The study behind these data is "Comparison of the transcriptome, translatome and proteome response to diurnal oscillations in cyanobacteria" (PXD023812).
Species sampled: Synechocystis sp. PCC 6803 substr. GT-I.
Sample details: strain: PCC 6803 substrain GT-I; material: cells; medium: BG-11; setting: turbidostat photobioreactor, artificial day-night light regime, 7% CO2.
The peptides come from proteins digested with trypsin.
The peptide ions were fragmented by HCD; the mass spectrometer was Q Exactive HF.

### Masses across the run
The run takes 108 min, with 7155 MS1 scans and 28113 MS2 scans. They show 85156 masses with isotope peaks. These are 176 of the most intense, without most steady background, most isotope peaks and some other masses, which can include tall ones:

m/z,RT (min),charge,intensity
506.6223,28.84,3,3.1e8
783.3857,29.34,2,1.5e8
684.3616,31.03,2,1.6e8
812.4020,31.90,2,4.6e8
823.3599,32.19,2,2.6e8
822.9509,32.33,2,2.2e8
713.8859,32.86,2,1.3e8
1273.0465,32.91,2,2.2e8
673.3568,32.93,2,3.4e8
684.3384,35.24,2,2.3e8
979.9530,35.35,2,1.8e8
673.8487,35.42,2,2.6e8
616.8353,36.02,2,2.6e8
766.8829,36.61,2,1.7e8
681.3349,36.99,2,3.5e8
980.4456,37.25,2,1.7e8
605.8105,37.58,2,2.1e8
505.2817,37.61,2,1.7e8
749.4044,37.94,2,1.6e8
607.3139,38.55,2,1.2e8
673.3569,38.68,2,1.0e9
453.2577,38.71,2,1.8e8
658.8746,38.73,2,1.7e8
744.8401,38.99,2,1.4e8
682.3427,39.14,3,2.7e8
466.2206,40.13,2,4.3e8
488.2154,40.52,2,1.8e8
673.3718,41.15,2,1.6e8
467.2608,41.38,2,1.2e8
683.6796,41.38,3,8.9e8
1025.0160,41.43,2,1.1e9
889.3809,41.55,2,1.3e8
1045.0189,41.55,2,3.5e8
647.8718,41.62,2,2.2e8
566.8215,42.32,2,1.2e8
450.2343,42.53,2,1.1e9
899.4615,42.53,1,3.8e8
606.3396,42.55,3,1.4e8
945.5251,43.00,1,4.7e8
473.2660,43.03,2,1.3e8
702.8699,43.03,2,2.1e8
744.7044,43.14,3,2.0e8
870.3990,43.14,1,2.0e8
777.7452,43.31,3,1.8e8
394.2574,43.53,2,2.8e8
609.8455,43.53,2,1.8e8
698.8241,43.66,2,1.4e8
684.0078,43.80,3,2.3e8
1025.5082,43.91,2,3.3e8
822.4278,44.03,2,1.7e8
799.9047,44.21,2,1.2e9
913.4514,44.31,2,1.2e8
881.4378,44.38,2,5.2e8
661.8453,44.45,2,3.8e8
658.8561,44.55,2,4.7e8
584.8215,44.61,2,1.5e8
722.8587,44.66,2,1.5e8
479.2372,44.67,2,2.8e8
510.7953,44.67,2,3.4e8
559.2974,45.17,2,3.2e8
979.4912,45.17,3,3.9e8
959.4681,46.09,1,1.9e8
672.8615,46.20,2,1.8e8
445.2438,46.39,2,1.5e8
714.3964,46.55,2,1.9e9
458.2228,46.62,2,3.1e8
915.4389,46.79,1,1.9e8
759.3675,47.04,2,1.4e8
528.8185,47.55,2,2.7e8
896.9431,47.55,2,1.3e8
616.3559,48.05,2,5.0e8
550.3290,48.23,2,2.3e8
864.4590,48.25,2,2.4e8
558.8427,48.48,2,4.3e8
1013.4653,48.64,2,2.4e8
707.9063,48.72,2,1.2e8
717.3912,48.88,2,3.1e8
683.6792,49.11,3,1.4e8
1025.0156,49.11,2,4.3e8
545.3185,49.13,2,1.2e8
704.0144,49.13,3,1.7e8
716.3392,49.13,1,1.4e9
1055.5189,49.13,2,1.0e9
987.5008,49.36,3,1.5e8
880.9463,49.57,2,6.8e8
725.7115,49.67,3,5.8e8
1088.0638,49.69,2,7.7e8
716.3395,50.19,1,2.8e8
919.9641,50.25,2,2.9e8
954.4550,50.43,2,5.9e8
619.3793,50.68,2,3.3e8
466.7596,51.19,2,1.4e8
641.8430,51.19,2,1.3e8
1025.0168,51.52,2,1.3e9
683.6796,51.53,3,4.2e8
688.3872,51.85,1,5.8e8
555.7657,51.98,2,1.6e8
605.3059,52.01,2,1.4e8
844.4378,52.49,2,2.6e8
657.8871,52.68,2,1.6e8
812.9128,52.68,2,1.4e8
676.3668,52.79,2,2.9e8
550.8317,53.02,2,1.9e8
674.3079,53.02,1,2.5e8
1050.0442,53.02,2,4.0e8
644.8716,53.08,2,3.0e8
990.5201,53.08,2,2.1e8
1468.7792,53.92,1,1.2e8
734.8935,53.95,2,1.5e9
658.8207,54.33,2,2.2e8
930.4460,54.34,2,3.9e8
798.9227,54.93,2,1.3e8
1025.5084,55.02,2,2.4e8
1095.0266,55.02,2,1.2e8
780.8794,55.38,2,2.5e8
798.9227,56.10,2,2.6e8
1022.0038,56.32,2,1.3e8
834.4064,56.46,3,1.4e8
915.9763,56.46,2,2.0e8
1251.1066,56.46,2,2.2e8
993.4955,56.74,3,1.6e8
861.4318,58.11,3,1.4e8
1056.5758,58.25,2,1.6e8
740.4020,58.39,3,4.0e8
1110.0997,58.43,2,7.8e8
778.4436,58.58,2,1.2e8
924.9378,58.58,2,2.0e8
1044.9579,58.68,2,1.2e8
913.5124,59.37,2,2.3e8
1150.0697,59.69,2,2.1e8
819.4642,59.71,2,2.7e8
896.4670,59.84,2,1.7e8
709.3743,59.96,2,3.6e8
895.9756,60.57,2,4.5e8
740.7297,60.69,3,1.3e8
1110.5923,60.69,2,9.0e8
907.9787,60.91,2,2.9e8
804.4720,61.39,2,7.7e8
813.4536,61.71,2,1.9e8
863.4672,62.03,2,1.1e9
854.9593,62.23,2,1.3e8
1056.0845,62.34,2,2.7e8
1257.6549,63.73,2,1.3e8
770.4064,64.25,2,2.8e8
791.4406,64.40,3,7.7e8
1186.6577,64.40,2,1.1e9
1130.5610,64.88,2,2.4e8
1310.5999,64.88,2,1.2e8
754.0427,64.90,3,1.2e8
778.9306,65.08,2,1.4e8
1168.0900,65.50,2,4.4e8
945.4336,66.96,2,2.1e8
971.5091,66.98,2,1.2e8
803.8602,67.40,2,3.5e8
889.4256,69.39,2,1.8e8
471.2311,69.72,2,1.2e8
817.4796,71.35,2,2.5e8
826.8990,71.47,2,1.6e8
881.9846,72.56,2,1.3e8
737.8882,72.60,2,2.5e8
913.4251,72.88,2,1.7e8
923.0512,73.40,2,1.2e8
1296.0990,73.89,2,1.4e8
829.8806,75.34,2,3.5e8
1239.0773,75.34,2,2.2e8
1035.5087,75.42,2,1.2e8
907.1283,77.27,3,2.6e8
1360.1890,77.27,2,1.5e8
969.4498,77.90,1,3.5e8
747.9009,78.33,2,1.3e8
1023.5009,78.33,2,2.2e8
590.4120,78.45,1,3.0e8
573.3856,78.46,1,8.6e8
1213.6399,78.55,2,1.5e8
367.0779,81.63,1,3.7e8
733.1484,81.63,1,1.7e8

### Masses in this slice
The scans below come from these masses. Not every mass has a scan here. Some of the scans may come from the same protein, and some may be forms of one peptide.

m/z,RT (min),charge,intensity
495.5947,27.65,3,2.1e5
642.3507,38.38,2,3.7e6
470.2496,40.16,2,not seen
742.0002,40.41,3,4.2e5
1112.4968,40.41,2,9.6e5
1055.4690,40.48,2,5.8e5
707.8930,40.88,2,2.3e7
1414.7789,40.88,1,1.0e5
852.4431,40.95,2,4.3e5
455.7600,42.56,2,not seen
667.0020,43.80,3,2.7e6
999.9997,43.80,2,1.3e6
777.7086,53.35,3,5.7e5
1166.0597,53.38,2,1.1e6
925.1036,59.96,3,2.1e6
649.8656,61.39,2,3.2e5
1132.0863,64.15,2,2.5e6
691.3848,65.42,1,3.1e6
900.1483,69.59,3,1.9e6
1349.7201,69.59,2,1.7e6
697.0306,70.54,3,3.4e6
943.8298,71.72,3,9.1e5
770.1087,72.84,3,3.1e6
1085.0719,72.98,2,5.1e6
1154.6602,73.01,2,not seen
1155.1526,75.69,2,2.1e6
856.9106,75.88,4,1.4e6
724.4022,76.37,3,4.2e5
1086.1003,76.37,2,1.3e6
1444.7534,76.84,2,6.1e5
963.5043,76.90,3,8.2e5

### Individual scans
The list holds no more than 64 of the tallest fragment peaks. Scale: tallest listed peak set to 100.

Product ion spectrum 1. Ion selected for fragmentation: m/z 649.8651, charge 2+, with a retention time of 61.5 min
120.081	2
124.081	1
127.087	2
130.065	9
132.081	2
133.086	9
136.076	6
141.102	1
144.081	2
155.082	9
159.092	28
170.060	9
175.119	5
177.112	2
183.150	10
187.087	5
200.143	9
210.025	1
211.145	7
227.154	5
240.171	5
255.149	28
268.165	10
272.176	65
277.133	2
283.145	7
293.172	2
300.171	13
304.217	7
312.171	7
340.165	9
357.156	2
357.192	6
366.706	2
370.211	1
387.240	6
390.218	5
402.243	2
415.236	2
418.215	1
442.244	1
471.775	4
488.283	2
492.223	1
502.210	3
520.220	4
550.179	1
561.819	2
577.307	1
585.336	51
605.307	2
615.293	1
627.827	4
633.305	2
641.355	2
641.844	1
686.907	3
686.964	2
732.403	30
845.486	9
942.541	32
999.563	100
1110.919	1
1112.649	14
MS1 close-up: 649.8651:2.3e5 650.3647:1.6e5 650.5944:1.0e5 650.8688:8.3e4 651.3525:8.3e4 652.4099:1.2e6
Peak annotations: y1 (175.12); y4 (488.28); y5 (585.34); y5++ (293.17); y6 (732.40); y6++ (366.71); y7 (845.49); y8 (942.54); y8++ (471.78); y9 (999.56); y10 (1112.65); b2 (300.17); b3 (357.19); a2 (272.18); precursor-NH3++ (641.36); int. GP-CO (127.09); int. GP (155.08); int. PI-CO (183.15); int. PI (211.15); int. LGP (268.17); int. GPIF (415.24); immonium F (120.08); immonium W (159.09)
Possible peptides:
* WLGPIFPALER (secure, 99%)
Source protein: Slr0341 protein (slr0341, Q55633)

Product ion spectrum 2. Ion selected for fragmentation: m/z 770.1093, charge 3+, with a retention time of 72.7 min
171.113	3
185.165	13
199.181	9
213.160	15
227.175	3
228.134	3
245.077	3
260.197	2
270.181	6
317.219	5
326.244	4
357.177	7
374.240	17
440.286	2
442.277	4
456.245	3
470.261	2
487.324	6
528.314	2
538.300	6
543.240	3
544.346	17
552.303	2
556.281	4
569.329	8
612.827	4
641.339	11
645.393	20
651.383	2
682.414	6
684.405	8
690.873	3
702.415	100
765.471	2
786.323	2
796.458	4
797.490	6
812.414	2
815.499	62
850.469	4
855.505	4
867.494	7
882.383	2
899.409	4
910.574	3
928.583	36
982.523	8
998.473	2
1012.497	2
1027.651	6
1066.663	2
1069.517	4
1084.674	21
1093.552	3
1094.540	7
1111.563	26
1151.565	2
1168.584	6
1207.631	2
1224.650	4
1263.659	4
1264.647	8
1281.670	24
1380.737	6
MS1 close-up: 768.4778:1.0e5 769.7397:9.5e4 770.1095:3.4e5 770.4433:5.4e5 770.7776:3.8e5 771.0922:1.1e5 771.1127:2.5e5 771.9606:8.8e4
Peak annotations: y2 (260.20); y3 (317.22); y4 (374.24); y5 (487.32); y6 (544.35); y7 (645.39); y8 (702.42); y9 (815.50); y10 (928.58); y11 (1027.65); y12 (1084.67); b2 (213.16); b3 (326.24); b4 (440.29); b5 (569.33); b6 (682.41); b7 (796.46); b8 (867.49); b9 (982.52); b10 (1111.56); b11 (1224.65); b12 (1281.67); b13 (1380.74); y8-H2O (684.41); y9-H2O (797.49); y10-H2O (910.57); y12-H2O (1066.66); b5-NH3 (552.30); b8-NH3 (850.47); b10-H2O (1093.55); b10-NH3 (1094.54); b11-NH3 (1207.63); b12-H2O (1263.66); b12-NH3 (1264.65); a2 (185.17); int. IG (171.11); int. LI-CO (199.18); int. LI (227.18); int. IN (228.13); int. DE (245.08); int. IGV (270.18); int. INE (357.18); int. VINE (456.25); int. INEL (470.26)
Possible peptides:
* LVINELNADEIGVLIGTGIGGLK (secure, 99%)
Source protein: 3-oxoacyl-[acyl-carrier-protein] synthase 2 (fabF, P73283)

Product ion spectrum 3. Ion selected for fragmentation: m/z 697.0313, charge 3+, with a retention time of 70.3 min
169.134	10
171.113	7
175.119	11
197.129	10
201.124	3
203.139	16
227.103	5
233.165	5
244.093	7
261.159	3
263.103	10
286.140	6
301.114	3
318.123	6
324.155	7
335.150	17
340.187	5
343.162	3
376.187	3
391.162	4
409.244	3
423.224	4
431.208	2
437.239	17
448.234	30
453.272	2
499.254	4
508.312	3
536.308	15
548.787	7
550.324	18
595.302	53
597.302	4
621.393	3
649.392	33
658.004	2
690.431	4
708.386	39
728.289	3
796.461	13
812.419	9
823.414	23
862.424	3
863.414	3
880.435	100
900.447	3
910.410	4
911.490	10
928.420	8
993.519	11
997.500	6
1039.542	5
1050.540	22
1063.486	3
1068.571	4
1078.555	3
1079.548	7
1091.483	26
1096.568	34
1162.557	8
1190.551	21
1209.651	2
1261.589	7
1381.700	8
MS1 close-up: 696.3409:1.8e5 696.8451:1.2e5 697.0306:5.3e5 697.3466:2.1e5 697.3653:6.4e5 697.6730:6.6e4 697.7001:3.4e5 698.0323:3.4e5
Peak annotations: y1 (175.12); y2 (335.15); y3 (448.23); y4 (595.30); y5 (708.39); y6 (823.41); y7 (880.44); y8 (993.52); y9 (1050.54); b2 (197.13); b4 (423.22); b5 (536.31); b6 (649.39); b7 (796.46); b8 (911.49); b9 (1039.54); b10 (1096.57); b11 (1209.65); b13 (1381.70); y2-NH3 (318.12); y3-NH3 (431.21); y7-H2O (862.42); y7-NH3 (863.41); b10-H2O (1078.56); b10-NH3 (1079.55); a2 (169.13); a5 (508.31); a6 (621.39); a10 (1068.57); int. GL (171.11); int. PE (227.10); int. IF-CO (233.17); int. DQ (244.09); int. IF (261.16); int. FD (263.10); int. LGD (286.14); int. DQG (301.11); int. PPE (324.16); int. PEI (340.19); int. GLGD (343.16); int. IFD (376.19); int. FDQ (391.16); int. PPEI (437.24); int. PEII (453.27); int. PPEII (550.32)
Possible peptides:
* VPPEIIFDQGLGDLFIC(+57.02)R (secure, 99%)
Source protein: carbonic anhydrase (icfA, Q55136)

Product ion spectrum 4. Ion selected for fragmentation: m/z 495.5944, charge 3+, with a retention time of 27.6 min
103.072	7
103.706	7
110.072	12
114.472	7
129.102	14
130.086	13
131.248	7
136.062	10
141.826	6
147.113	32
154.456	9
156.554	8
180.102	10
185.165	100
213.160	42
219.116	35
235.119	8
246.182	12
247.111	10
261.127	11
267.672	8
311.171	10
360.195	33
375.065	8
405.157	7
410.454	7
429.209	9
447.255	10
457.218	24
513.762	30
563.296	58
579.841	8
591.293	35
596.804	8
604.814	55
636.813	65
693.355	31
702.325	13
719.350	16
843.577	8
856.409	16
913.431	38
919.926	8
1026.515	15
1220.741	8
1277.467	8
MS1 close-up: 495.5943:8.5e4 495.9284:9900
Peak annotations: y1 (147.11); y2 (246.18); y6 (591.29); y7 (719.35); y8 (856.41); y9 (913.43); y9++ (457.22); y10 (1026.52); y10++ (513.76); y11++ (563.30); y12++ (636.81); y13++ (693.36); b2 (213.16); b3 (360.20); y1-H2O (129.10); y1-NH3 (130.09); y7-NH3 (702.33); y12-CH4SO++ (604.81); a2 (185.17); int. M(+15.99)V-CO (219.12); int. M(+15.99)V (247.11); int. LM(+15.99) (261.13); immonium H (110.07)
Possible peptides:
* VLM(+15.99)VLGHQGC(+57.02)GAVK (secure, 99%)
Source protein: carbonic anhydrase (icfA, Q55136)

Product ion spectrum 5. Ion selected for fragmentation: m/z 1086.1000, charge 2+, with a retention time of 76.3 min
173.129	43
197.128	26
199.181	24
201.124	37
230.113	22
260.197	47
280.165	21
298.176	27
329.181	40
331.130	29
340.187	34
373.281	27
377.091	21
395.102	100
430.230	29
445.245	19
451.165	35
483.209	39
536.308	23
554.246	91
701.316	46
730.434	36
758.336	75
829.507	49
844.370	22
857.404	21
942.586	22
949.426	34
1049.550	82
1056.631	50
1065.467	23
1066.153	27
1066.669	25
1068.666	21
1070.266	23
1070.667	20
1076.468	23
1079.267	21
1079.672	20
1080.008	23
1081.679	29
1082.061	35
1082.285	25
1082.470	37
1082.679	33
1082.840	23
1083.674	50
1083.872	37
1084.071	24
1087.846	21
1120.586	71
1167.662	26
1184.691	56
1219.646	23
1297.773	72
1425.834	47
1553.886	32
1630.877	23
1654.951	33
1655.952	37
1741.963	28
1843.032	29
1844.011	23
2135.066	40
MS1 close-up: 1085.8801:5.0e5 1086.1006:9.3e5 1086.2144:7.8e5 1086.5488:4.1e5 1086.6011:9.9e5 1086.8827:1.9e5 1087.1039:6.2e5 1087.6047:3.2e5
Peak annotations: y2 (260.20); y3 (373.28); y6 (730.43); y7 (829.51); y8 (942.59); y9 (1056.63); y10 (1184.69); y11 (1297.77); y12 (1425.83); y13 (1553.89); y14 (1654.95); y15 (1741.96); y16 (1843.03); b2 (201.12); b3 (329.18); b4 (430.23); y10-NH3 (1167.66); b8-NH3 (857.40); a2 (173.13); y14 isotope (1655.95)
Possible peptides:
* SIQTSTQQLQNLVEDLLLK (secure, 99%)
Source protein: histidine kinase (slr2099, P73927)

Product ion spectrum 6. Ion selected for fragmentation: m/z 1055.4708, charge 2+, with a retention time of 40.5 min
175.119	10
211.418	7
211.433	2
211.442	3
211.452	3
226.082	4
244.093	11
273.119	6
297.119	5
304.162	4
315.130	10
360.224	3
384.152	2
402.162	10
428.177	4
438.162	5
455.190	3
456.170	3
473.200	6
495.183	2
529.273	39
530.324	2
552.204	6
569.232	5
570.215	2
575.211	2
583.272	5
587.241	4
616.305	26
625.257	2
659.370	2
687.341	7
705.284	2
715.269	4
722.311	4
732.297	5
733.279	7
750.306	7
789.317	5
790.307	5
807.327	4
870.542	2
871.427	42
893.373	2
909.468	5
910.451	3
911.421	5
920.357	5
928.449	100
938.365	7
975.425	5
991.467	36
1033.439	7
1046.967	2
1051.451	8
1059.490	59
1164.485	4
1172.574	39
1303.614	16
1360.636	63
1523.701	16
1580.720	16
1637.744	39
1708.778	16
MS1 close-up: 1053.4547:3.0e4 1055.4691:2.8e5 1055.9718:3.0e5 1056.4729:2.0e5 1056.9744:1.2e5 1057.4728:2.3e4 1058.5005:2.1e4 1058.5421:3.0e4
Peak annotations: y1 (175.12); y2 (304.16); y4 (529.27); y5 (616.31); y6 (687.34); y8 (871.43); y9 (928.45); y10 (1059.49); y11 (1172.57); y12 (1303.61); y13 (1360.64); y14 (1523.70); y15 (1580.72); y16 (1637.74); y17 (1708.78); b3 (273.12); b4 (402.16); b5 (473.20); b7 (587.24); b8 (750.31); b9 (807.33); b10 (938.37); b11 (1051.45); y9-NH3 (911.42); b4-H2O (384.15); b5-H2O (455.19); b5-NH3 (456.17); b7-H2O (569.23); b7-NH3 (570.22); b8-H2O (732.30); b8-NH3 (733.28); b9-H2O (789.32); b9-NH3 (790.31); b10-H2O (920.36); b11-H2O (1033.44); b12-H2O (1164.49); a8 (722.31); precursor-NH3++ (1046.97); int. NE-H2O (226.08); int. NE (244.09); int. ANE-H2O (297.12); int. ANE (315.13)
Possible peptides:
* SANEAGGYGMLMGPSASPQER (secure, 99%)
Source protein: Uncharacterized protein sll0335 (sll0335, Q55587)

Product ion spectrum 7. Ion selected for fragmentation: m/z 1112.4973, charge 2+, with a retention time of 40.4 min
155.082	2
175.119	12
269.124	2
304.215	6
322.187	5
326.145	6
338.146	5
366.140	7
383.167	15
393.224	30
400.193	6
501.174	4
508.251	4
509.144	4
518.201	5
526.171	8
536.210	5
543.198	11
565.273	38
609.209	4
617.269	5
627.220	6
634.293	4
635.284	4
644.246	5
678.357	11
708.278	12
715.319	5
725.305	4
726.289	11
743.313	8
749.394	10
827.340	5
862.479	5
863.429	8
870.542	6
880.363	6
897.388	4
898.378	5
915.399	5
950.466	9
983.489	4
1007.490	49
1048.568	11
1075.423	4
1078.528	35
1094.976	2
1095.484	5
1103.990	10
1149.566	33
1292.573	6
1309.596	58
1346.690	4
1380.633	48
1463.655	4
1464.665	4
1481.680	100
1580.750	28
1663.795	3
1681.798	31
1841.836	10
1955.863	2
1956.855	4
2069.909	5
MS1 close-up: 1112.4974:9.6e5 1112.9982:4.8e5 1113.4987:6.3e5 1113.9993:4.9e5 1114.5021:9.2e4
Peak annotations: y1 (175.12); y2 (322.19); y3 (393.22); y4 (508.25); y5 (565.27); y6 (678.36); y7 (749.39); y8 (863.43); y9 (950.47); y10 (1007.49); y11 (1078.53); y12 (1149.57); y13 (1309.60); y14 (1380.63); y15 (1481.68); y16 (1580.75); y17 (1681.80); y18 (1841.84); y19 (1955.86); y20 (2069.91); b2 (155.08); b3 (269.12); b4 (383.17); b5 (543.20); b6 (644.25); b7 (743.31); b9 (915.40); b10 (1075.42); y13-NH3 (1292.57); y15-NH3 (1464.67); y17-H2O (1663.80); b4-NH3 (366.14); b5-NH3 (526.17); b6-NH3 (627.22); b7-H2O (725.31); b7-NH3 (726.29); b8-NH3 (827.34); b9-H2O (897.39); b9-NH3 (898.38); a7 (715.32); precursor-NH3++ (1103.99); int. PNN (326.15); y19 isotope (1956.86)
Possible peptides:
* GPNNC(+57.02)TVTAC(+57.02)AAGSNAIGDAFR (secure, 99%)
Source protein: 3-oxoacyl-[acyl-carrier-protein] synthase 2 (fabF, P73283)

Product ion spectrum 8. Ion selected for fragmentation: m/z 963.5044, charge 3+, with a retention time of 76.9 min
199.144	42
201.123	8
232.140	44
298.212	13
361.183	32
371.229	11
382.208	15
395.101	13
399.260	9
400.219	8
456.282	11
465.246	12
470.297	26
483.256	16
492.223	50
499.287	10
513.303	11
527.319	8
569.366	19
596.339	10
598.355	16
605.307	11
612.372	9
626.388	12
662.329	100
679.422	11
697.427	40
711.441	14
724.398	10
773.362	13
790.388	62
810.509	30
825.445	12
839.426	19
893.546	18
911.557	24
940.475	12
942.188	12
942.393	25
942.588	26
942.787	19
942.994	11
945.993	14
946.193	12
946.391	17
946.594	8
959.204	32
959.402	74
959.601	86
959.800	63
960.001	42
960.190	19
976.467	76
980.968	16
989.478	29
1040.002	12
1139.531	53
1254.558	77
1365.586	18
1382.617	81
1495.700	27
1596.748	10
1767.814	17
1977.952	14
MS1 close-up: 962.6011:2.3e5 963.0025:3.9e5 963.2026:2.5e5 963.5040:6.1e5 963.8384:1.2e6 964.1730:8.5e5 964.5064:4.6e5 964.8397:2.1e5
Peak annotations: y2 (232.14); y3 (361.18); y4 (492.22); y5 (605.31); y6 (662.33); y7 (790.39); y8 (976.47); y9 (1139.53); y10 (1254.56); y11 (1382.62); y12 (1495.70); y13 (1596.75); y15 (1767.81); y17 (1977.95); y17++ (989.48); y18++ (1040.00); b2 (199.14); b3 (298.21); b4 (399.26); b5 (456.28); b6 (569.37); b7 (626.39); b8 (697.43); b9 (810.51); b10 (911.56); y7-NH3 (773.36); y11-NH3 (1365.59); y17-NH3++ (980.97); b10-H2O (893.55); int. VT (201.12); int. VTGL (371.23); int. PIGN (382.21); int. PIGNT (483.26); int. PIGNTL (596.34)
Possible peptides:
* VVVTGLGAITPIGNTLQDYWQGLMEGR (secure, 99%)
Source protein: 3-oxoacyl-[acyl-carrier-protein] synthase 2 (fabF, P73283)

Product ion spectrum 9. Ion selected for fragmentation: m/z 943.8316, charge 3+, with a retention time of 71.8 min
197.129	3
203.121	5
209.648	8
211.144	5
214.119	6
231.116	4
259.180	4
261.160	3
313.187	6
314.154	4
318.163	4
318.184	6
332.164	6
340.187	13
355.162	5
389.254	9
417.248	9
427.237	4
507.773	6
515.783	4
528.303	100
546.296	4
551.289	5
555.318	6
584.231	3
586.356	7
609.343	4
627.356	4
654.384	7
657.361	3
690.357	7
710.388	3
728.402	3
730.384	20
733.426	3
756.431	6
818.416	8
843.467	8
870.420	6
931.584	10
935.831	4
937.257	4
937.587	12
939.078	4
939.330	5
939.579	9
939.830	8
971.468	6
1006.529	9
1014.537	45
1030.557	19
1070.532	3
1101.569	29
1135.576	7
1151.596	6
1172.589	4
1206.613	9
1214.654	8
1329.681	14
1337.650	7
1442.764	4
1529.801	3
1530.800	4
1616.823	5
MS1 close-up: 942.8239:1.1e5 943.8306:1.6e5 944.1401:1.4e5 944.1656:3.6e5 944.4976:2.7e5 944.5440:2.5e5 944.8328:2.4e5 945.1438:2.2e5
Peak annotations: y3 (417.25); y5 (690.36); y6 (818.42); y8 (1014.54); y8++ (507.77); y9 (1101.57); y9++ (551.29); y10 (1214.65); y11 (1329.68); y12 (1442.76); y13 (1529.80); y14 (1616.82); b2 (231.12); b3 (332.16); b5 (546.30); b8 (843.47); b3-H2O (314.15); b4-H2O (427.24); b6-H2O (627.36); b7-H2O (728.40); a2 (203.12); int. PEQ (355.16); y13 isotope (1530.80)
Possible peptides:
* MVTITVTPEQLSSLDLSPVQSWLER (secure, 99%)
Source protein: Slr1097 protein (slr1097, P72741)
Another precursor seems to contribute: VNVIEVPNADADAALMAEYIGQQLER (3+), giving b2 (214.12); b3 (313.19); b5 (555.32); b6 (654.38); y6 (730.38); y8 (1006.53); y9 (1135.58); y10 (1206.61); y11 (1337.65)

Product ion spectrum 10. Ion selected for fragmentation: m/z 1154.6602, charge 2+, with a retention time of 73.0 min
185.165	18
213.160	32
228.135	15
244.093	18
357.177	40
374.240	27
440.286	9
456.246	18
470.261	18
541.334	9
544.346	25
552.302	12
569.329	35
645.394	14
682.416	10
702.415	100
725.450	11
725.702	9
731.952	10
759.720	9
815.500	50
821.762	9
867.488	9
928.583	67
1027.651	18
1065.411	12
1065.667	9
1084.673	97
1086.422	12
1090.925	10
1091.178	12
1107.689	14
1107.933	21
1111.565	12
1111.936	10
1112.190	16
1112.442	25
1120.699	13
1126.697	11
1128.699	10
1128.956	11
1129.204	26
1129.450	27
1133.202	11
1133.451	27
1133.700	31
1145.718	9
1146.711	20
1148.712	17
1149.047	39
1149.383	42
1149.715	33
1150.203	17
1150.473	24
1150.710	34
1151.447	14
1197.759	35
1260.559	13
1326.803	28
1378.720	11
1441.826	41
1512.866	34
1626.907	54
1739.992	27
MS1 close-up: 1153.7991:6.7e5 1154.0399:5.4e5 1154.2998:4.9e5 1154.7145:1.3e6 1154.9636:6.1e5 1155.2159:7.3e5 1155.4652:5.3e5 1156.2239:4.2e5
The same neutral mass as scan 2, in a different charge state and at about the same time. The peaks in common include that scan's y4, y6, y7, y8, y9, y10, y11 and y12.
Peak annotations: y4 (374.24); y6 (544.35); y7 (645.39); y8 (702.42); y9 (815.50); y10 (928.58); y11 (1027.65); y12 (1084.67); y13 (1197.76); y14 (1326.80); y15 (1441.83); y16 (1512.87); y17 (1626.91); y18 (1739.99); b2 (213.16); b4 (440.29); b5 (569.33); b6 (682.42); b8 (867.49); b10 (1111.57); b5-NH3 (552.30); a2 (185.17); a5 (541.33); int. IN (228.14); int. NE (244.09); int. INE (357.18); int. VINE (456.25); int. INEL (470.26)
Possible peptides:
* LVINELNADEIGVLIGTGIGGLK (secure, 99%)
Source protein: 3-oxoacyl-[acyl-carrier-protein] synthase 2 (fabF, P73283)

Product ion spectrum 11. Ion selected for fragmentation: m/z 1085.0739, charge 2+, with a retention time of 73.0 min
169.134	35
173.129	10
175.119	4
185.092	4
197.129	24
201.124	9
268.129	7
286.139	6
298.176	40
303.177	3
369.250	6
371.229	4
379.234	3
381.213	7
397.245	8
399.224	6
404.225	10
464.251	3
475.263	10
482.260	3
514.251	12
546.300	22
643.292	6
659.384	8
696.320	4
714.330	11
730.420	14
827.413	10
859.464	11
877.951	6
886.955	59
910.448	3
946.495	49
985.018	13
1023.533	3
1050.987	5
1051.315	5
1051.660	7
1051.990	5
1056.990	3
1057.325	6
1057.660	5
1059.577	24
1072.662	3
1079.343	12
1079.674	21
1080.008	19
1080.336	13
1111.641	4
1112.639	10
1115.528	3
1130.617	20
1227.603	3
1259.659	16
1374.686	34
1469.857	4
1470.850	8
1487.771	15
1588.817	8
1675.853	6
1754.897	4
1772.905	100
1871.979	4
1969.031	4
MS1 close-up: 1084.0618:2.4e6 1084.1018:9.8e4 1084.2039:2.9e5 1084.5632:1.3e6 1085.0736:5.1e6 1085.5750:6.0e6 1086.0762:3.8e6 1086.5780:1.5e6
Peak annotations: y1 (175.12); y2 (303.18); y3 (404.23); y4 (475.26); y5 (546.30); y6 (659.38); y7 (730.42); y8 (859.46); y9 (946.50); y10 (1059.58); y11 (1130.62); y12 (1259.66); y13 (1374.69); y14 (1487.77); y15 (1588.82); y16 (1675.85); y17 (1772.91); y17++ (886.96); y18 (1871.98); y19 (1969.03); y19++ (985.02); b2 (201.12); b3 (298.18); b4 (397.25); y17-H2O (1754.90); y17-H2O++ (877.95); b4-H2O (379.23); a2 (173.13); a4 (369.25); int. PV-CO (169.13); int. PS (185.09); int. PV (197.13); int. PST-H2O (268.13); int. PST (286.14); int. PVPS (381.21); int. PSTI (399.22); int. PVPST (482.26); int. PSTID (514.25); int. PSTIDE (643.29)
Possible peptides:
* SLPVPSTIDEAISEAIAATQR (secure, 99%)
Source protein: Slr1702 protein (slr1702, P73200)

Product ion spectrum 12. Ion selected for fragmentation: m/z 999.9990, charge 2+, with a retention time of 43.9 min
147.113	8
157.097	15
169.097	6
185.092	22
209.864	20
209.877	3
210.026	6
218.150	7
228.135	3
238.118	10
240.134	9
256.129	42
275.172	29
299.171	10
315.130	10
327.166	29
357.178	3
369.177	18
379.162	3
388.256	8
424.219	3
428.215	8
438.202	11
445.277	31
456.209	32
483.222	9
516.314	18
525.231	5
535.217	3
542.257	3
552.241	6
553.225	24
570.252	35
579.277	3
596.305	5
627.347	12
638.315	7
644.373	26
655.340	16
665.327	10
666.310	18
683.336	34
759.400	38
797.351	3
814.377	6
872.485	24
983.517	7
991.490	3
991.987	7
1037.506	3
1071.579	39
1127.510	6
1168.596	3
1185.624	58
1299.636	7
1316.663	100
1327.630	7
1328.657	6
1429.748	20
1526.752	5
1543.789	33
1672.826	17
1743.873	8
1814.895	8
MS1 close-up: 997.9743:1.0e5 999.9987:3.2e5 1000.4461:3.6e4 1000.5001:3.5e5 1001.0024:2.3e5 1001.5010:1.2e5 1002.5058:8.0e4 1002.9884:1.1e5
Peak annotations: y1 (147.11); y2 (218.15); y3 (275.17); y4 (388.26); y5 (445.28); y6 (516.31); y7 (644.37); y8 (759.40); y9 (872.49); y11 (1071.58); y12 (1185.62); y13 (1316.66); y14 (1429.75); y15 (1543.79); y16 (1672.83); y17 (1743.87); y18 (1814.90); b2 (185.09); b3 (256.13); b4 (327.17); b5 (456.21); b6 (570.25); b7 (683.34); b8 (814.38); b11 (1127.51); y7-NH3 (627.35); y10-NH3 (983.52); y12-NH3 (1168.60); y13-NH3 (1299.64); y15-NH3 (1526.75); b3-H2O (238.12); b5-H2O (438.20); b6-H2O (552.24); b6-NH3 (553.23); b7-H2O (665.33); b7-NH3 (666.31); b8-NH3 (797.35); a2 (157.10); a3 (228.14); a4 (299.17); a5 (428.22); a6 (542.26); a7 (655.34); precursor-NH3++ (991.49); int. PA (169.10); int. PAA (240.13); int. AEN (315.13); int. ENI (357.18); int. PAAE (369.18); int. PAAEN (483.22); int. PAAENI (596.31); precursor-NH3++ isotope (991.99)
Possible peptides:
* SPAAENIMNAQIDQAGLGAK (secure, 99%)
Source protein: Putative low molecular weight protein-tyrosine-phosphatase slr0328 (slr0328, Q55535)

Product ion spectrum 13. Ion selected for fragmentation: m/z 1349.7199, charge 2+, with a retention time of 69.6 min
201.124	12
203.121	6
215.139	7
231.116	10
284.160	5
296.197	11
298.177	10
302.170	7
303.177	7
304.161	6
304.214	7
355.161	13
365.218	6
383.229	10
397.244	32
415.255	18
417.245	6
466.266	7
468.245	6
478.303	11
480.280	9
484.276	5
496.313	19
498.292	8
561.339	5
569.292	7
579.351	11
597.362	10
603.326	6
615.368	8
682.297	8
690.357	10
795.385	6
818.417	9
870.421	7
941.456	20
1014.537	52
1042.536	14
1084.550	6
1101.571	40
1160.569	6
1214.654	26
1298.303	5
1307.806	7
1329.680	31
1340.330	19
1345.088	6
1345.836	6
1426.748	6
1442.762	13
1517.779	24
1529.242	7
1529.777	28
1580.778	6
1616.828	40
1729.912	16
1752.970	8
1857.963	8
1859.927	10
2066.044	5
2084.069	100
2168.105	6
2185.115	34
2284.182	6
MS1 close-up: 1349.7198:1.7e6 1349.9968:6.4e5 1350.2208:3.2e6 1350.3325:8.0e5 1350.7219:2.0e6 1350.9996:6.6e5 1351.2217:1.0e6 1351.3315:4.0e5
Relative to scan 9, the neutral mass is about 131.05 Da lighter. The peaks in common include that scan's y5, y6, y8, y9, y10, y11, y12 and y14. Moved by the same mass: that scan's b5 to 415.26 (b4 here).
Peak annotations: y2 (304.16); y3 (417.25); y4 (603.33); y5 (690.36); y6 (818.42); y8 (1014.54); y9 (1101.57); y10 (1214.65); y11 (1329.68); y12 (1442.76); y14 (1616.83); y15 (1729.91); y16 (1857.96); y18 (2084.07); y18++ (1042.54); y19 (2185.12); y20 (2284.18); b2 (201.12); b4 (415.26); b6 (615.37); y9-NH3 (1084.55); y18-H2O (2066.04); y19-NH3 (2168.11); b3-H2O (296.20); b4-H2O (397.24); b5-H2O (496.31); b6-H2O (597.36); int. TI (215.14); int. SPV (284.16); int. VTP (298.18); int. TVT (302.17); int. PEQ (355.16); int. PEQL (468.25)
Possible peptides:
* VTITVTPEQLSSLDLSPVQSWLER (secure, 99%)
Source protein: Slr1097 protein (slr1097, P72741)

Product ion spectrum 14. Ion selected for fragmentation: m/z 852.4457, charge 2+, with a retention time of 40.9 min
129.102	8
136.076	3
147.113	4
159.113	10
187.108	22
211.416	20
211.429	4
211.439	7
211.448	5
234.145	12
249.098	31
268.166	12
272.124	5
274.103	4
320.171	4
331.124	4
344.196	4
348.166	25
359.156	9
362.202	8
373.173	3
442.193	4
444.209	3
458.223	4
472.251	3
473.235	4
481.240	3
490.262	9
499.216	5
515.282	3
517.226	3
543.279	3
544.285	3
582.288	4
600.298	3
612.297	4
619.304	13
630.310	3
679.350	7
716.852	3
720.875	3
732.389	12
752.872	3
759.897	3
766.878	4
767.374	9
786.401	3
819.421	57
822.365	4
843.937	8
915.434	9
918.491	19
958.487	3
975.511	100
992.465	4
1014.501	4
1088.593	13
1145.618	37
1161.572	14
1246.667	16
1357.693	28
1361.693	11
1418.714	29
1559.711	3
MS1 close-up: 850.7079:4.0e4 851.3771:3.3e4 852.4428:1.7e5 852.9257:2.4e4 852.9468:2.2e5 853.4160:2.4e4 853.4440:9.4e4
Peak annotations: y1 (147.11); y2 (234.15); y3 (362.20); y4 (490.26); y5 (619.30); y6 (732.39); y7 (819.42); y8 (918.49); y9 (975.51); y10 (1088.59); y11 (1145.62); y12 (1246.67); y13 (1361.69); y14 (1418.71); b2 (187.11); b5 (458.22); b9 (786.40); y1-H2O (129.10); y3-H2O (344.20); y4-H2O (472.25); y4-NH3 (473.24); y9-NH3 (958.49); b3-H2O (268.17); a2 (159.11); precursor-NH3++ (843.94); int. VGD (272.12); int. GDT (274.10); int. GDTG (331.12); int. SVGD (359.16); int. VGDT (373.17)
Possible peptides:
* VSVGDTGIGVSLEQQSK (secure, 99%)
Source protein: Circadian input-output histidine kinase CikA (sll1888, P74115)

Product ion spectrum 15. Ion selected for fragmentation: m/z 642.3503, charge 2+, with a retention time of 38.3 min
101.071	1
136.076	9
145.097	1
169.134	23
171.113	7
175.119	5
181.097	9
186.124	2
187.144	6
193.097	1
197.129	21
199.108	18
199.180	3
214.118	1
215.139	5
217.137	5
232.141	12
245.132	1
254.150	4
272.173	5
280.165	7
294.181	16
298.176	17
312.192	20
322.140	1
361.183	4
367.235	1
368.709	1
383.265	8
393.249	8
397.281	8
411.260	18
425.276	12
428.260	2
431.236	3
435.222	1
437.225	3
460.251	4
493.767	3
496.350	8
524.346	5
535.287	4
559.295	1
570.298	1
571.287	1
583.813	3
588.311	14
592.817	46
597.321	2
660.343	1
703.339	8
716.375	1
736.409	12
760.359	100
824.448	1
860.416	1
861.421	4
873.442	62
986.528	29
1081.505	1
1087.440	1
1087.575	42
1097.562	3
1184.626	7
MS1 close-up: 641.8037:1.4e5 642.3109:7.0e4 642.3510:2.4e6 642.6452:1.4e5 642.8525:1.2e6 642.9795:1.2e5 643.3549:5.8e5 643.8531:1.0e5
Peak annotations: y1 (175.12); y2 (232.14); y3 (361.18); y4 (460.25); y5 (588.31); y6 (703.34); y7 (760.36); y8 (873.44); y8++ (437.23); y9 (986.53); y9++ (493.77); y10 (1087.58); y11 (1184.63); y11++ (592.82); b2 (197.13); b3 (298.18); b4 (411.26); b5 (524.35); b8 (824.45); y5-H2O (570.30); y5-NH3 (571.29); y10-H2O++ (535.29); y11-H2O++ (583.81); b3-H2O (280.17); b4-H2O (393.25); a2 (169.13); a4 (383.27); a5 (496.35); int. IG (171.11); int. PT-H2O (181.10); int. TL-CO (187.14); int. PT (199.11); int. TL (215.14); int. PTL-H2O (294.18); int. PTL (312.19); int. PTLI (425.28); int. PTLIGD (597.32); immonium Q (101.07)
Possible peptides:
* VPTLIGDQVEGR (secure, 99%)
Source protein: Uncharacterized protein sll0335 (sll0335, Q55587)

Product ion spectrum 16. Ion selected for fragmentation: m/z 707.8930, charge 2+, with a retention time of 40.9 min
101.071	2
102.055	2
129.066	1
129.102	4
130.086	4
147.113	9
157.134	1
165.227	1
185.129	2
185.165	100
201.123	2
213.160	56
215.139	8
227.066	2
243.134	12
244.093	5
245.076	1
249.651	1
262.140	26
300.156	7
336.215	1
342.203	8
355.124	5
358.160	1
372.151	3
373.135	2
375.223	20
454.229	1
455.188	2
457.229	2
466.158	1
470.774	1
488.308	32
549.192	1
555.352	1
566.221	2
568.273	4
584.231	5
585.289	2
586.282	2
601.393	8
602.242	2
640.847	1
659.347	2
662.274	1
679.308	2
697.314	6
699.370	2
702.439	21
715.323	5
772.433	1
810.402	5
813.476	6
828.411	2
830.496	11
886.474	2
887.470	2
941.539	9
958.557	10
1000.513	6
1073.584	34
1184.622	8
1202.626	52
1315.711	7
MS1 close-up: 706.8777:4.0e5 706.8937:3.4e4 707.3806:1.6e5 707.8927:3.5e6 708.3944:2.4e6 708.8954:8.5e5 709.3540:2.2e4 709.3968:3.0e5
Peak annotations: y1 (147.11); y2 (262.14); y3 (375.22); y4 (488.31); y5 (601.39); y6 (702.44); y7 (830.50); y8 (958.56); y9 (1073.58); y10 (1202.63); y11 (1315.71); b2 (213.16); b3 (342.20); b4 (457.23); b5 (585.29); y1-H2O (129.10); y1-NH3 (130.09); y7-NH3 (813.48); y8-NH3 (941.54); y8-H2O++ (470.77); y10-H2O (1184.62); a2 (185.17); int. TI (215.14); int. ED-H2O (227.07); int. LE (243.13); int. DQ (244.09); int. ED (245.08); int. EDQ-H2O (355.12); int. LED (358.16); int. DQQ (372.15); int. EDQ (373.14); immonium Q (101.07); immonium E (102.06)
Possible peptides:
* VLEDQQTILLDK (secure, 99%)
Source protein: 3-oxoacyl-[acyl-carrier-protein] synthase 2 (fabF, P73283)

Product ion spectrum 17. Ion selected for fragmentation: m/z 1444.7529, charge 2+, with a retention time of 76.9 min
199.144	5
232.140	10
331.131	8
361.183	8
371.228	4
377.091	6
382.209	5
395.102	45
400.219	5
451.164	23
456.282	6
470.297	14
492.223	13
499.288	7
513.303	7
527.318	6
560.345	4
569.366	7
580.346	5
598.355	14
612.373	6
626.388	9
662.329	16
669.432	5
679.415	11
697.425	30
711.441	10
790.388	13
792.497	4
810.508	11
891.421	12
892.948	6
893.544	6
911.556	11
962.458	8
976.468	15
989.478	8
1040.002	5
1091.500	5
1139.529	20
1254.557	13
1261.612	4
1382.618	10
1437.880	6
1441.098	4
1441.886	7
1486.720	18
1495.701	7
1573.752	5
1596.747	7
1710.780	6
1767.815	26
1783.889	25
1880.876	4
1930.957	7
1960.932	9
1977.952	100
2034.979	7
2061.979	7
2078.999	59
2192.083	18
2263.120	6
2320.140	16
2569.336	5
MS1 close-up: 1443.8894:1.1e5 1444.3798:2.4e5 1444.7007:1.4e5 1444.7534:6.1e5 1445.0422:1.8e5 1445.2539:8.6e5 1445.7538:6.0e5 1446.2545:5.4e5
The same neutral mass as scan 8, at another charge and at about the same time. Recurring here: that scan's y10, y11, y12, y13, y15, y17, y17++ and y18++.
Peak annotations: y2 (232.14); y3 (361.18); y4 (492.22); y6 (662.33); y7 (790.39); y8 (976.47); y9 (1139.53); y10 (1254.56); y11 (1382.62); y12 (1495.70); y13 (1596.75); y14 (1710.78); y15 (1767.82); y17 (1977.95); y17++ (989.48); y18 (2079.00); y18++ (1040.00); y19 (2192.08); y20 (2263.12); y21 (2320.14); b2 (199.14); b5 (456.28); b6 (569.37); b7 (626.39); b8 (697.43); b9 (810.51); b10 (911.56); y17-NH3 (1960.93); y18-NH3 (2061.98); b8-H2O (679.42); b9-H2O (792.50); b10-H2O (893.54); a8 (669.43); int. VTGL (371.23); int. PIGN (382.21)
Possible peptides:
* VVVTGLGAITPIGNTLQDYWQGLMEGR (secure, 99%)
Source protein: 3-oxoacyl-[acyl-carrier-protein] synthase 2 (fabF, P73283)

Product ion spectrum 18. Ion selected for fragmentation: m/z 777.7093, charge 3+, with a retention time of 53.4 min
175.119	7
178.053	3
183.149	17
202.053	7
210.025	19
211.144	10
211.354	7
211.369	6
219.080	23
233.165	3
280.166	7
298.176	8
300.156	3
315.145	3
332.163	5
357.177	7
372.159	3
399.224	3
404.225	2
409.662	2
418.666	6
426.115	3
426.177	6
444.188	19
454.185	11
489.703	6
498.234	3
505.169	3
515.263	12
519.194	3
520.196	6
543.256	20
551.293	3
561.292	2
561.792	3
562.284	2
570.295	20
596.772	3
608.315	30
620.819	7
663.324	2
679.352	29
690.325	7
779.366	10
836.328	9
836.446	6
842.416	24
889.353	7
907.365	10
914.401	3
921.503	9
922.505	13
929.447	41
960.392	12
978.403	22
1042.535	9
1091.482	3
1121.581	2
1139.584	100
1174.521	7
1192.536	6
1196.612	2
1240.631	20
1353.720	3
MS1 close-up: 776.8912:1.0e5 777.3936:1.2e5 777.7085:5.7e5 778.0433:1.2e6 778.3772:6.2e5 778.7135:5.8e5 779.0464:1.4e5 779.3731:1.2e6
Peak annotations: y1 (175.12); y4 (404.23); y5 (551.29); y6 (608.32); y7 (679.35); y8 (842.42); y9 (929.45); y10 (1042.54); y11 (1139.58); y11++ (570.30); y12 (1240.63); y12++ (620.82); y13 (1353.72); b2 (219.08); b3 (332.16); b8 (836.33); b9 (907.37); b10 (978.40); b11 (1091.48); b12 (1192.54); y11-H2O (1121.58); y11-H2O++ (561.29); b9-H2O (889.35); b10-CH4SO (914.40); b10-H2O (960.39); b12-H2O (1174.52); int. PL-CO (183.15); int. PL (211.14); int. PLS-H2O (280.17); int. PLS (298.18); int. TPLS (399.22); y11-H2O++ isotope (561.79)
Possible peptides:
* AM(+15.99)IC(+57.02)GGTEAAITPLSYAGFASAR (secure, 99%)
Source protein: 3-oxoacyl-[acyl-carrier-protein] synthase 2 (fabF, P73283)

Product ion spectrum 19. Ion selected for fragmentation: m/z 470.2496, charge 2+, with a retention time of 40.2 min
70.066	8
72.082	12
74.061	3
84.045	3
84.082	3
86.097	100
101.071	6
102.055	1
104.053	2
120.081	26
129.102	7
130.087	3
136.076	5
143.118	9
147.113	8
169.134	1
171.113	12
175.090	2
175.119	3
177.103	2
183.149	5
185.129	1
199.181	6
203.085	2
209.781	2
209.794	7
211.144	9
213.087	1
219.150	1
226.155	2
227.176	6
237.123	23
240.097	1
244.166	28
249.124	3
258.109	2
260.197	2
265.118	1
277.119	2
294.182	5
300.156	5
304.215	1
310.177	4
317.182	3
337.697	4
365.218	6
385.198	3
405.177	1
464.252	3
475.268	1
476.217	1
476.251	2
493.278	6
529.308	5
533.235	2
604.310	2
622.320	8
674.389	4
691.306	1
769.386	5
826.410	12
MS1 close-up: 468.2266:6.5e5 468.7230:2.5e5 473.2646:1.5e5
Peak annotations: y1 (147.11); y2 (294.18); y3 (365.22); y4 (493.28); y5 (622.32); y6 (769.39); y6++ (385.20); y7 (826.41); b2 (171.11); y1-H2O (129.10); y1-NH3 (130.09); y4-H2O (475.27); y4-NH3 (476.25); y5-H2O (604.31); a2 (143.12); int. EQ-H2O (240.10); int. FE-CO (249.12); int. EQ (258.11); int. FE (277.12); int. FEQ (405.18); int. FEQA (476.22); immonium E-H2O (84.05); immonium K-NH3 (84.08); immonium L/I (86.10); immonium Q (101.07); immonium E (102.06); immonium F (120.08)
Possible peptides:
* LGFEQAFK (secure, 99%)
Source protein: Slr1674 protein (slr1674, P74262)

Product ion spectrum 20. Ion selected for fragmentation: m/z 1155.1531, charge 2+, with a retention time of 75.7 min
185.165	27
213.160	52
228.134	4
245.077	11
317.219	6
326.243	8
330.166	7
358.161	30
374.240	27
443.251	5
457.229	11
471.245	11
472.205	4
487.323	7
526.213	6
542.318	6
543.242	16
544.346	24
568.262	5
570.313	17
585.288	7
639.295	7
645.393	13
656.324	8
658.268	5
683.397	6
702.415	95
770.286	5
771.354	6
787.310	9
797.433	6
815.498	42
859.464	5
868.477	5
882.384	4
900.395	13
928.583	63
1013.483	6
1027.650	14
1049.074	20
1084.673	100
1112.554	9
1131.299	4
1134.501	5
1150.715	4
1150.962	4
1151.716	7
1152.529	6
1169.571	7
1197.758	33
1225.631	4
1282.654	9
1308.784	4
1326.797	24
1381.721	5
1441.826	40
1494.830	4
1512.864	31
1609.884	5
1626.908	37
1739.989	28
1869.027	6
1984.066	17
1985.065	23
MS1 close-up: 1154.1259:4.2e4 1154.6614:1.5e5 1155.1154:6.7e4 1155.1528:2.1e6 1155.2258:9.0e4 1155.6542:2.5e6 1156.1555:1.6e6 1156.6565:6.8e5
Compared with scan 2, the neutral mass is about 0.99 Da heavier. Recurring here: that scan's y5, y6, y7, y8, y9, y10, y11 and y12. Shifted by that mass: that scan's b5 to 570.31, b6 to 683.40, b7 to 797.43, b8 to 868.48, b10 to 1112.55.
Peak annotations: y3 (317.22); y4 (374.24); y5 (487.32); y6 (544.35); y7 (645.39); y8 (702.42); y9 (815.50); y10 (928.58); y11 (1027.65); y12 (1084.67); y13 (1197.76); y14 (1326.80); y15 (1441.83); y16 (1512.86); y17 (1626.91); y18 (1739.99); y19 (1869.03); y20 (1984.07); y21++ (1049.07); b2 (213.16); b3 (326.24); b5 (570.31); b6 (683.40); b7 (797.43); b8 (868.48); b10 (1112.55); b11 (1225.63); b12 (1282.65); b13 (1381.72); y14-H2O (1308.78); y17-NH3 (1609.88); a2 (185.17); a5 (542.32); int. LN (228.13); int. N(+0.98)E (245.08); int. IN(+0.98)E (358.16); int. VIN(+0.98)E (457.23); int. IN(+0.98)EL (471.25); int. N(+0.98)ELN (472.21); y20 isotope (1985.07)
Possible peptides:
* LVIN(+0.98)ELNADEIGVLIGTGIGGLK (secure, 98%)
Source protein: 3-oxoacyl-[acyl-carrier-protein] synthase 2 (fabF, P73283)

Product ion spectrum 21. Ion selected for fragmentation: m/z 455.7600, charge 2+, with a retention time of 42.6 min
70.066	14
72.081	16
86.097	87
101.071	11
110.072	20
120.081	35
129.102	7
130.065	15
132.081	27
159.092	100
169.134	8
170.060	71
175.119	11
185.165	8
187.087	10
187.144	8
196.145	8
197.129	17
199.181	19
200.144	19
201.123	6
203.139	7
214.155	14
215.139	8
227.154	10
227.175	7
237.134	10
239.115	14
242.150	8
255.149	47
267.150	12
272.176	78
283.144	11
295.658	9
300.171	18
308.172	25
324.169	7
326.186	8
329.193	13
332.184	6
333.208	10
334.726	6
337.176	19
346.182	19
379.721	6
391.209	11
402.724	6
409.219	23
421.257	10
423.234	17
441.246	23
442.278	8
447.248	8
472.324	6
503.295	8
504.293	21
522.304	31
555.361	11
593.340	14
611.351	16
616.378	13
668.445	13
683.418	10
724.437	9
Peak annotations: y2 (203.14); y4 (441.25); y6 (611.35); y7 (724.44); b2 (300.17); y4-H2O (423.23); y5-H2O (522.30); y6-H2O (593.34); a2 (272.18); precursor-NH3++ (447.25); int. AVH (308.17); int. AVHT (409.22); int. LAVH (421.26); immonium V (72.08); immonium L/I (86.10); immonium H (110.07); immonium W (159.09)
Possible peptides:
* WLAVHTLA (favoured, 70%)
Source protein: Cytochrome b559 subunit beta (psbF, P09191), if the peptide is right

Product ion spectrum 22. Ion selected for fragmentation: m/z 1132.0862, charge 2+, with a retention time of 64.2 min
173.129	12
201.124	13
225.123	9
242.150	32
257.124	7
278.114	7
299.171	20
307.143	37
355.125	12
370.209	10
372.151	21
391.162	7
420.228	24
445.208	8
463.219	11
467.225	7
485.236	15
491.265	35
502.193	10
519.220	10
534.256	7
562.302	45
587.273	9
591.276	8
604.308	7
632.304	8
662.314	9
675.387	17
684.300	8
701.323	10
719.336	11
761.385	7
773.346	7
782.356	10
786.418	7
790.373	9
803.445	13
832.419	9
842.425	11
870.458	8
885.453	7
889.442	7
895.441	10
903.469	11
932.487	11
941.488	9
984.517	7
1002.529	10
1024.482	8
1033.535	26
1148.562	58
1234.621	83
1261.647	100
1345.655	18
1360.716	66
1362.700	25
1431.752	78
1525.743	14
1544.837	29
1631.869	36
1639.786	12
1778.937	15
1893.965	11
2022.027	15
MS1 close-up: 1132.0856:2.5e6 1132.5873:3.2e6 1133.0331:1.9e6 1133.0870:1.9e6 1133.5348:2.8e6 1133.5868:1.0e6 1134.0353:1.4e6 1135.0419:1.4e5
Peak annotations: y2 (307.14); y3 (420.23); y4 (491.27); y5 (562.30); y6 (675.39); y7 (803.45); y8 (932.49); y9 (1033.54); y10 (1148.56); y11 (1261.65); y12 (1360.72); y13 (1431.75); y14 (1544.84); y15 (1631.87); y16 (1778.94); y17 (1893.97); y19 (2022.03); b2 (242.15); b3 (299.17); b4 (370.21); b5 (485.24); b6 (632.30); b7 (719.34); b8 (832.42); b10 (1002.53); y7-NH3 (786.42); b2-NH3 (225.12); b5-H2O (467.23); b7-H2O (701.32); b9-H2O (885.45); b10-H2O (984.52); a6 (604.31); int. QGA (257.12); int. QGAD (372.15); int. GADF (391.16)
Possible peptides:
* IQGADFSLAVLDTEQIAALC(+57.02)K (secure, 99%)
Source protein: Sll0577 protein (sll0577, P74725)
Another precursor seems to contribute: SLFDYNYQPLELTEEEFK (2+), giving b2 (201.12); b4 (463.22); y6 (782.36); y7 (895.44); y8 (1024.48); y10 (1234.62); y12 (1525.74); y13 (1639.79)

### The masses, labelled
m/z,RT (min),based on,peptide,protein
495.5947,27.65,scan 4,VLM(+15.99)VLGHQGC(+57.02)GAVK,icfA
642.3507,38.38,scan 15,VPTLIGDQVEGR,sll0335
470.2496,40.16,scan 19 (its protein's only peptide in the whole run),LGFEQAFK,Slr1674 protein (P74262) (rests on one peptide)
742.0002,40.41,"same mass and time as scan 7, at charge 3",GPNNC(+57.02)TVTAC(+57.02)AAGSNAIGDAFR,fabF
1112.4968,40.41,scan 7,GPNNC(+57.02)TVTAC(+57.02)AAGSNAIGDAFR,fabF
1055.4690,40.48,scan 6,SANEAGGYGMLMGPSASPQER,sll0335
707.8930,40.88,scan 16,VLEDQQTILLDK,fabF
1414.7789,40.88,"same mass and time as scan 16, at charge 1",VLEDQQTILLDK,fabF
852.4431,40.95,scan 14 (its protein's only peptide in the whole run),VSVGDTGIGVSLEQQSK,Circadian input-output histidine kinase CikA (P74115) (rests on one peptide)
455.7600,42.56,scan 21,WLAVHTLA (uncertain),"psbF, if the peptide is right"
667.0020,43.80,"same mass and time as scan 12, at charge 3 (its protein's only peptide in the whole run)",SPAAENIMNAQIDQAGLGAK,slr0328 (rests on one peptide)
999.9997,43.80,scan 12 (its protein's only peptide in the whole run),SPAAENIMNAQIDQAGLGAK,slr0328 (rests on one peptide)
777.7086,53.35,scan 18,AM(+15.99)IC(+57.02)GGTEAAITPLSYAGFASAR,fabF
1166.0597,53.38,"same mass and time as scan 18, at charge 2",AM(+15.99)IC(+57.02)GGTEAAITPLSYAGFASAR,fabF
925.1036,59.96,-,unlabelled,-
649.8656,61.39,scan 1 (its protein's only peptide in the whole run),WLGPIFPALER,Slr0341 protein (Q55633) (rests on one peptide)
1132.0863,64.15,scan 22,IQGADFSLAVLDTEQIAALC(+57.02)K,Sll0577 protein (P74725)
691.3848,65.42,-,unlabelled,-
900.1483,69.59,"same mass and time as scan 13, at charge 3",VTITVTPEQLSSLDLSPVQSWLER,Slr1097 protein (P72741)
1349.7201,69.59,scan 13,VTITVTPEQLSSLDLSPVQSWLER,Slr1097 protein (P72741)
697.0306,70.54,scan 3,VPPEIIFDQGLGDLFIC(+57.02)R,icfA
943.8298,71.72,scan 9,MVTITVTPEQLSSLDLSPVQSWLER,Slr1097 protein (P72741)
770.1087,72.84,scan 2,LVINELNADEIGVLIGTGIGGLK,fabF
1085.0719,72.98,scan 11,SLPVPSTIDEAISEAIAATQR,Slr1702 protein (P73200)
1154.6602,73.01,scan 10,LVINELNADEIGVLIGTGIGGLK,fabF
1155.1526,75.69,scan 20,LVIN(+0.98)ELNADEIGVLIGTGIGGLK,fabF
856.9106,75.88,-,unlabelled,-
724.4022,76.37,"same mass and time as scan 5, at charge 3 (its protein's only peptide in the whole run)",SIQTSTQQLQNLVEDLLLK,histidine kinase (P73927) (rests on one peptide)
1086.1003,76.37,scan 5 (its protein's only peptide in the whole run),SIQTSTQQLQNLVEDLLLK,histidine kinase (P73927) (rests on one peptide)
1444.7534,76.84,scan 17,VVVTGLGAITPIGNTLQDYWQGLMEGR,fabF
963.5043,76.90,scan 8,VVVTGLGAITPIGNTLQDYWQGLMEGR,fabF

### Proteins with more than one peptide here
- Scans 2, 7, 8, 10, 16, 17, 18 and 20: 5 peptides of 3-oxoacyl-[acyl-carrier-protein] synthase 2 (fabF, P73283). These scans cover residues 9-35, 94-128, 158-179 and 188-210 of its 416 residues.
- Scans 3 and 4: 2 peptides of carbonic anhydrase (icfA, Q55136). These scans cover residues 127-144 and 169-182 of its 263 residues.
- Scans 6 and 15: 2 peptides of Uncharacterized protein sll0335 (sll0335, Q55587). These scans cover residues 372-392 and 417-428 of its 481 residues.
- Scans 9 and 13: 2 peptides of Slr1097 protein (slr1097, P72741). These scans cover residues 1-25 of its 163 residues.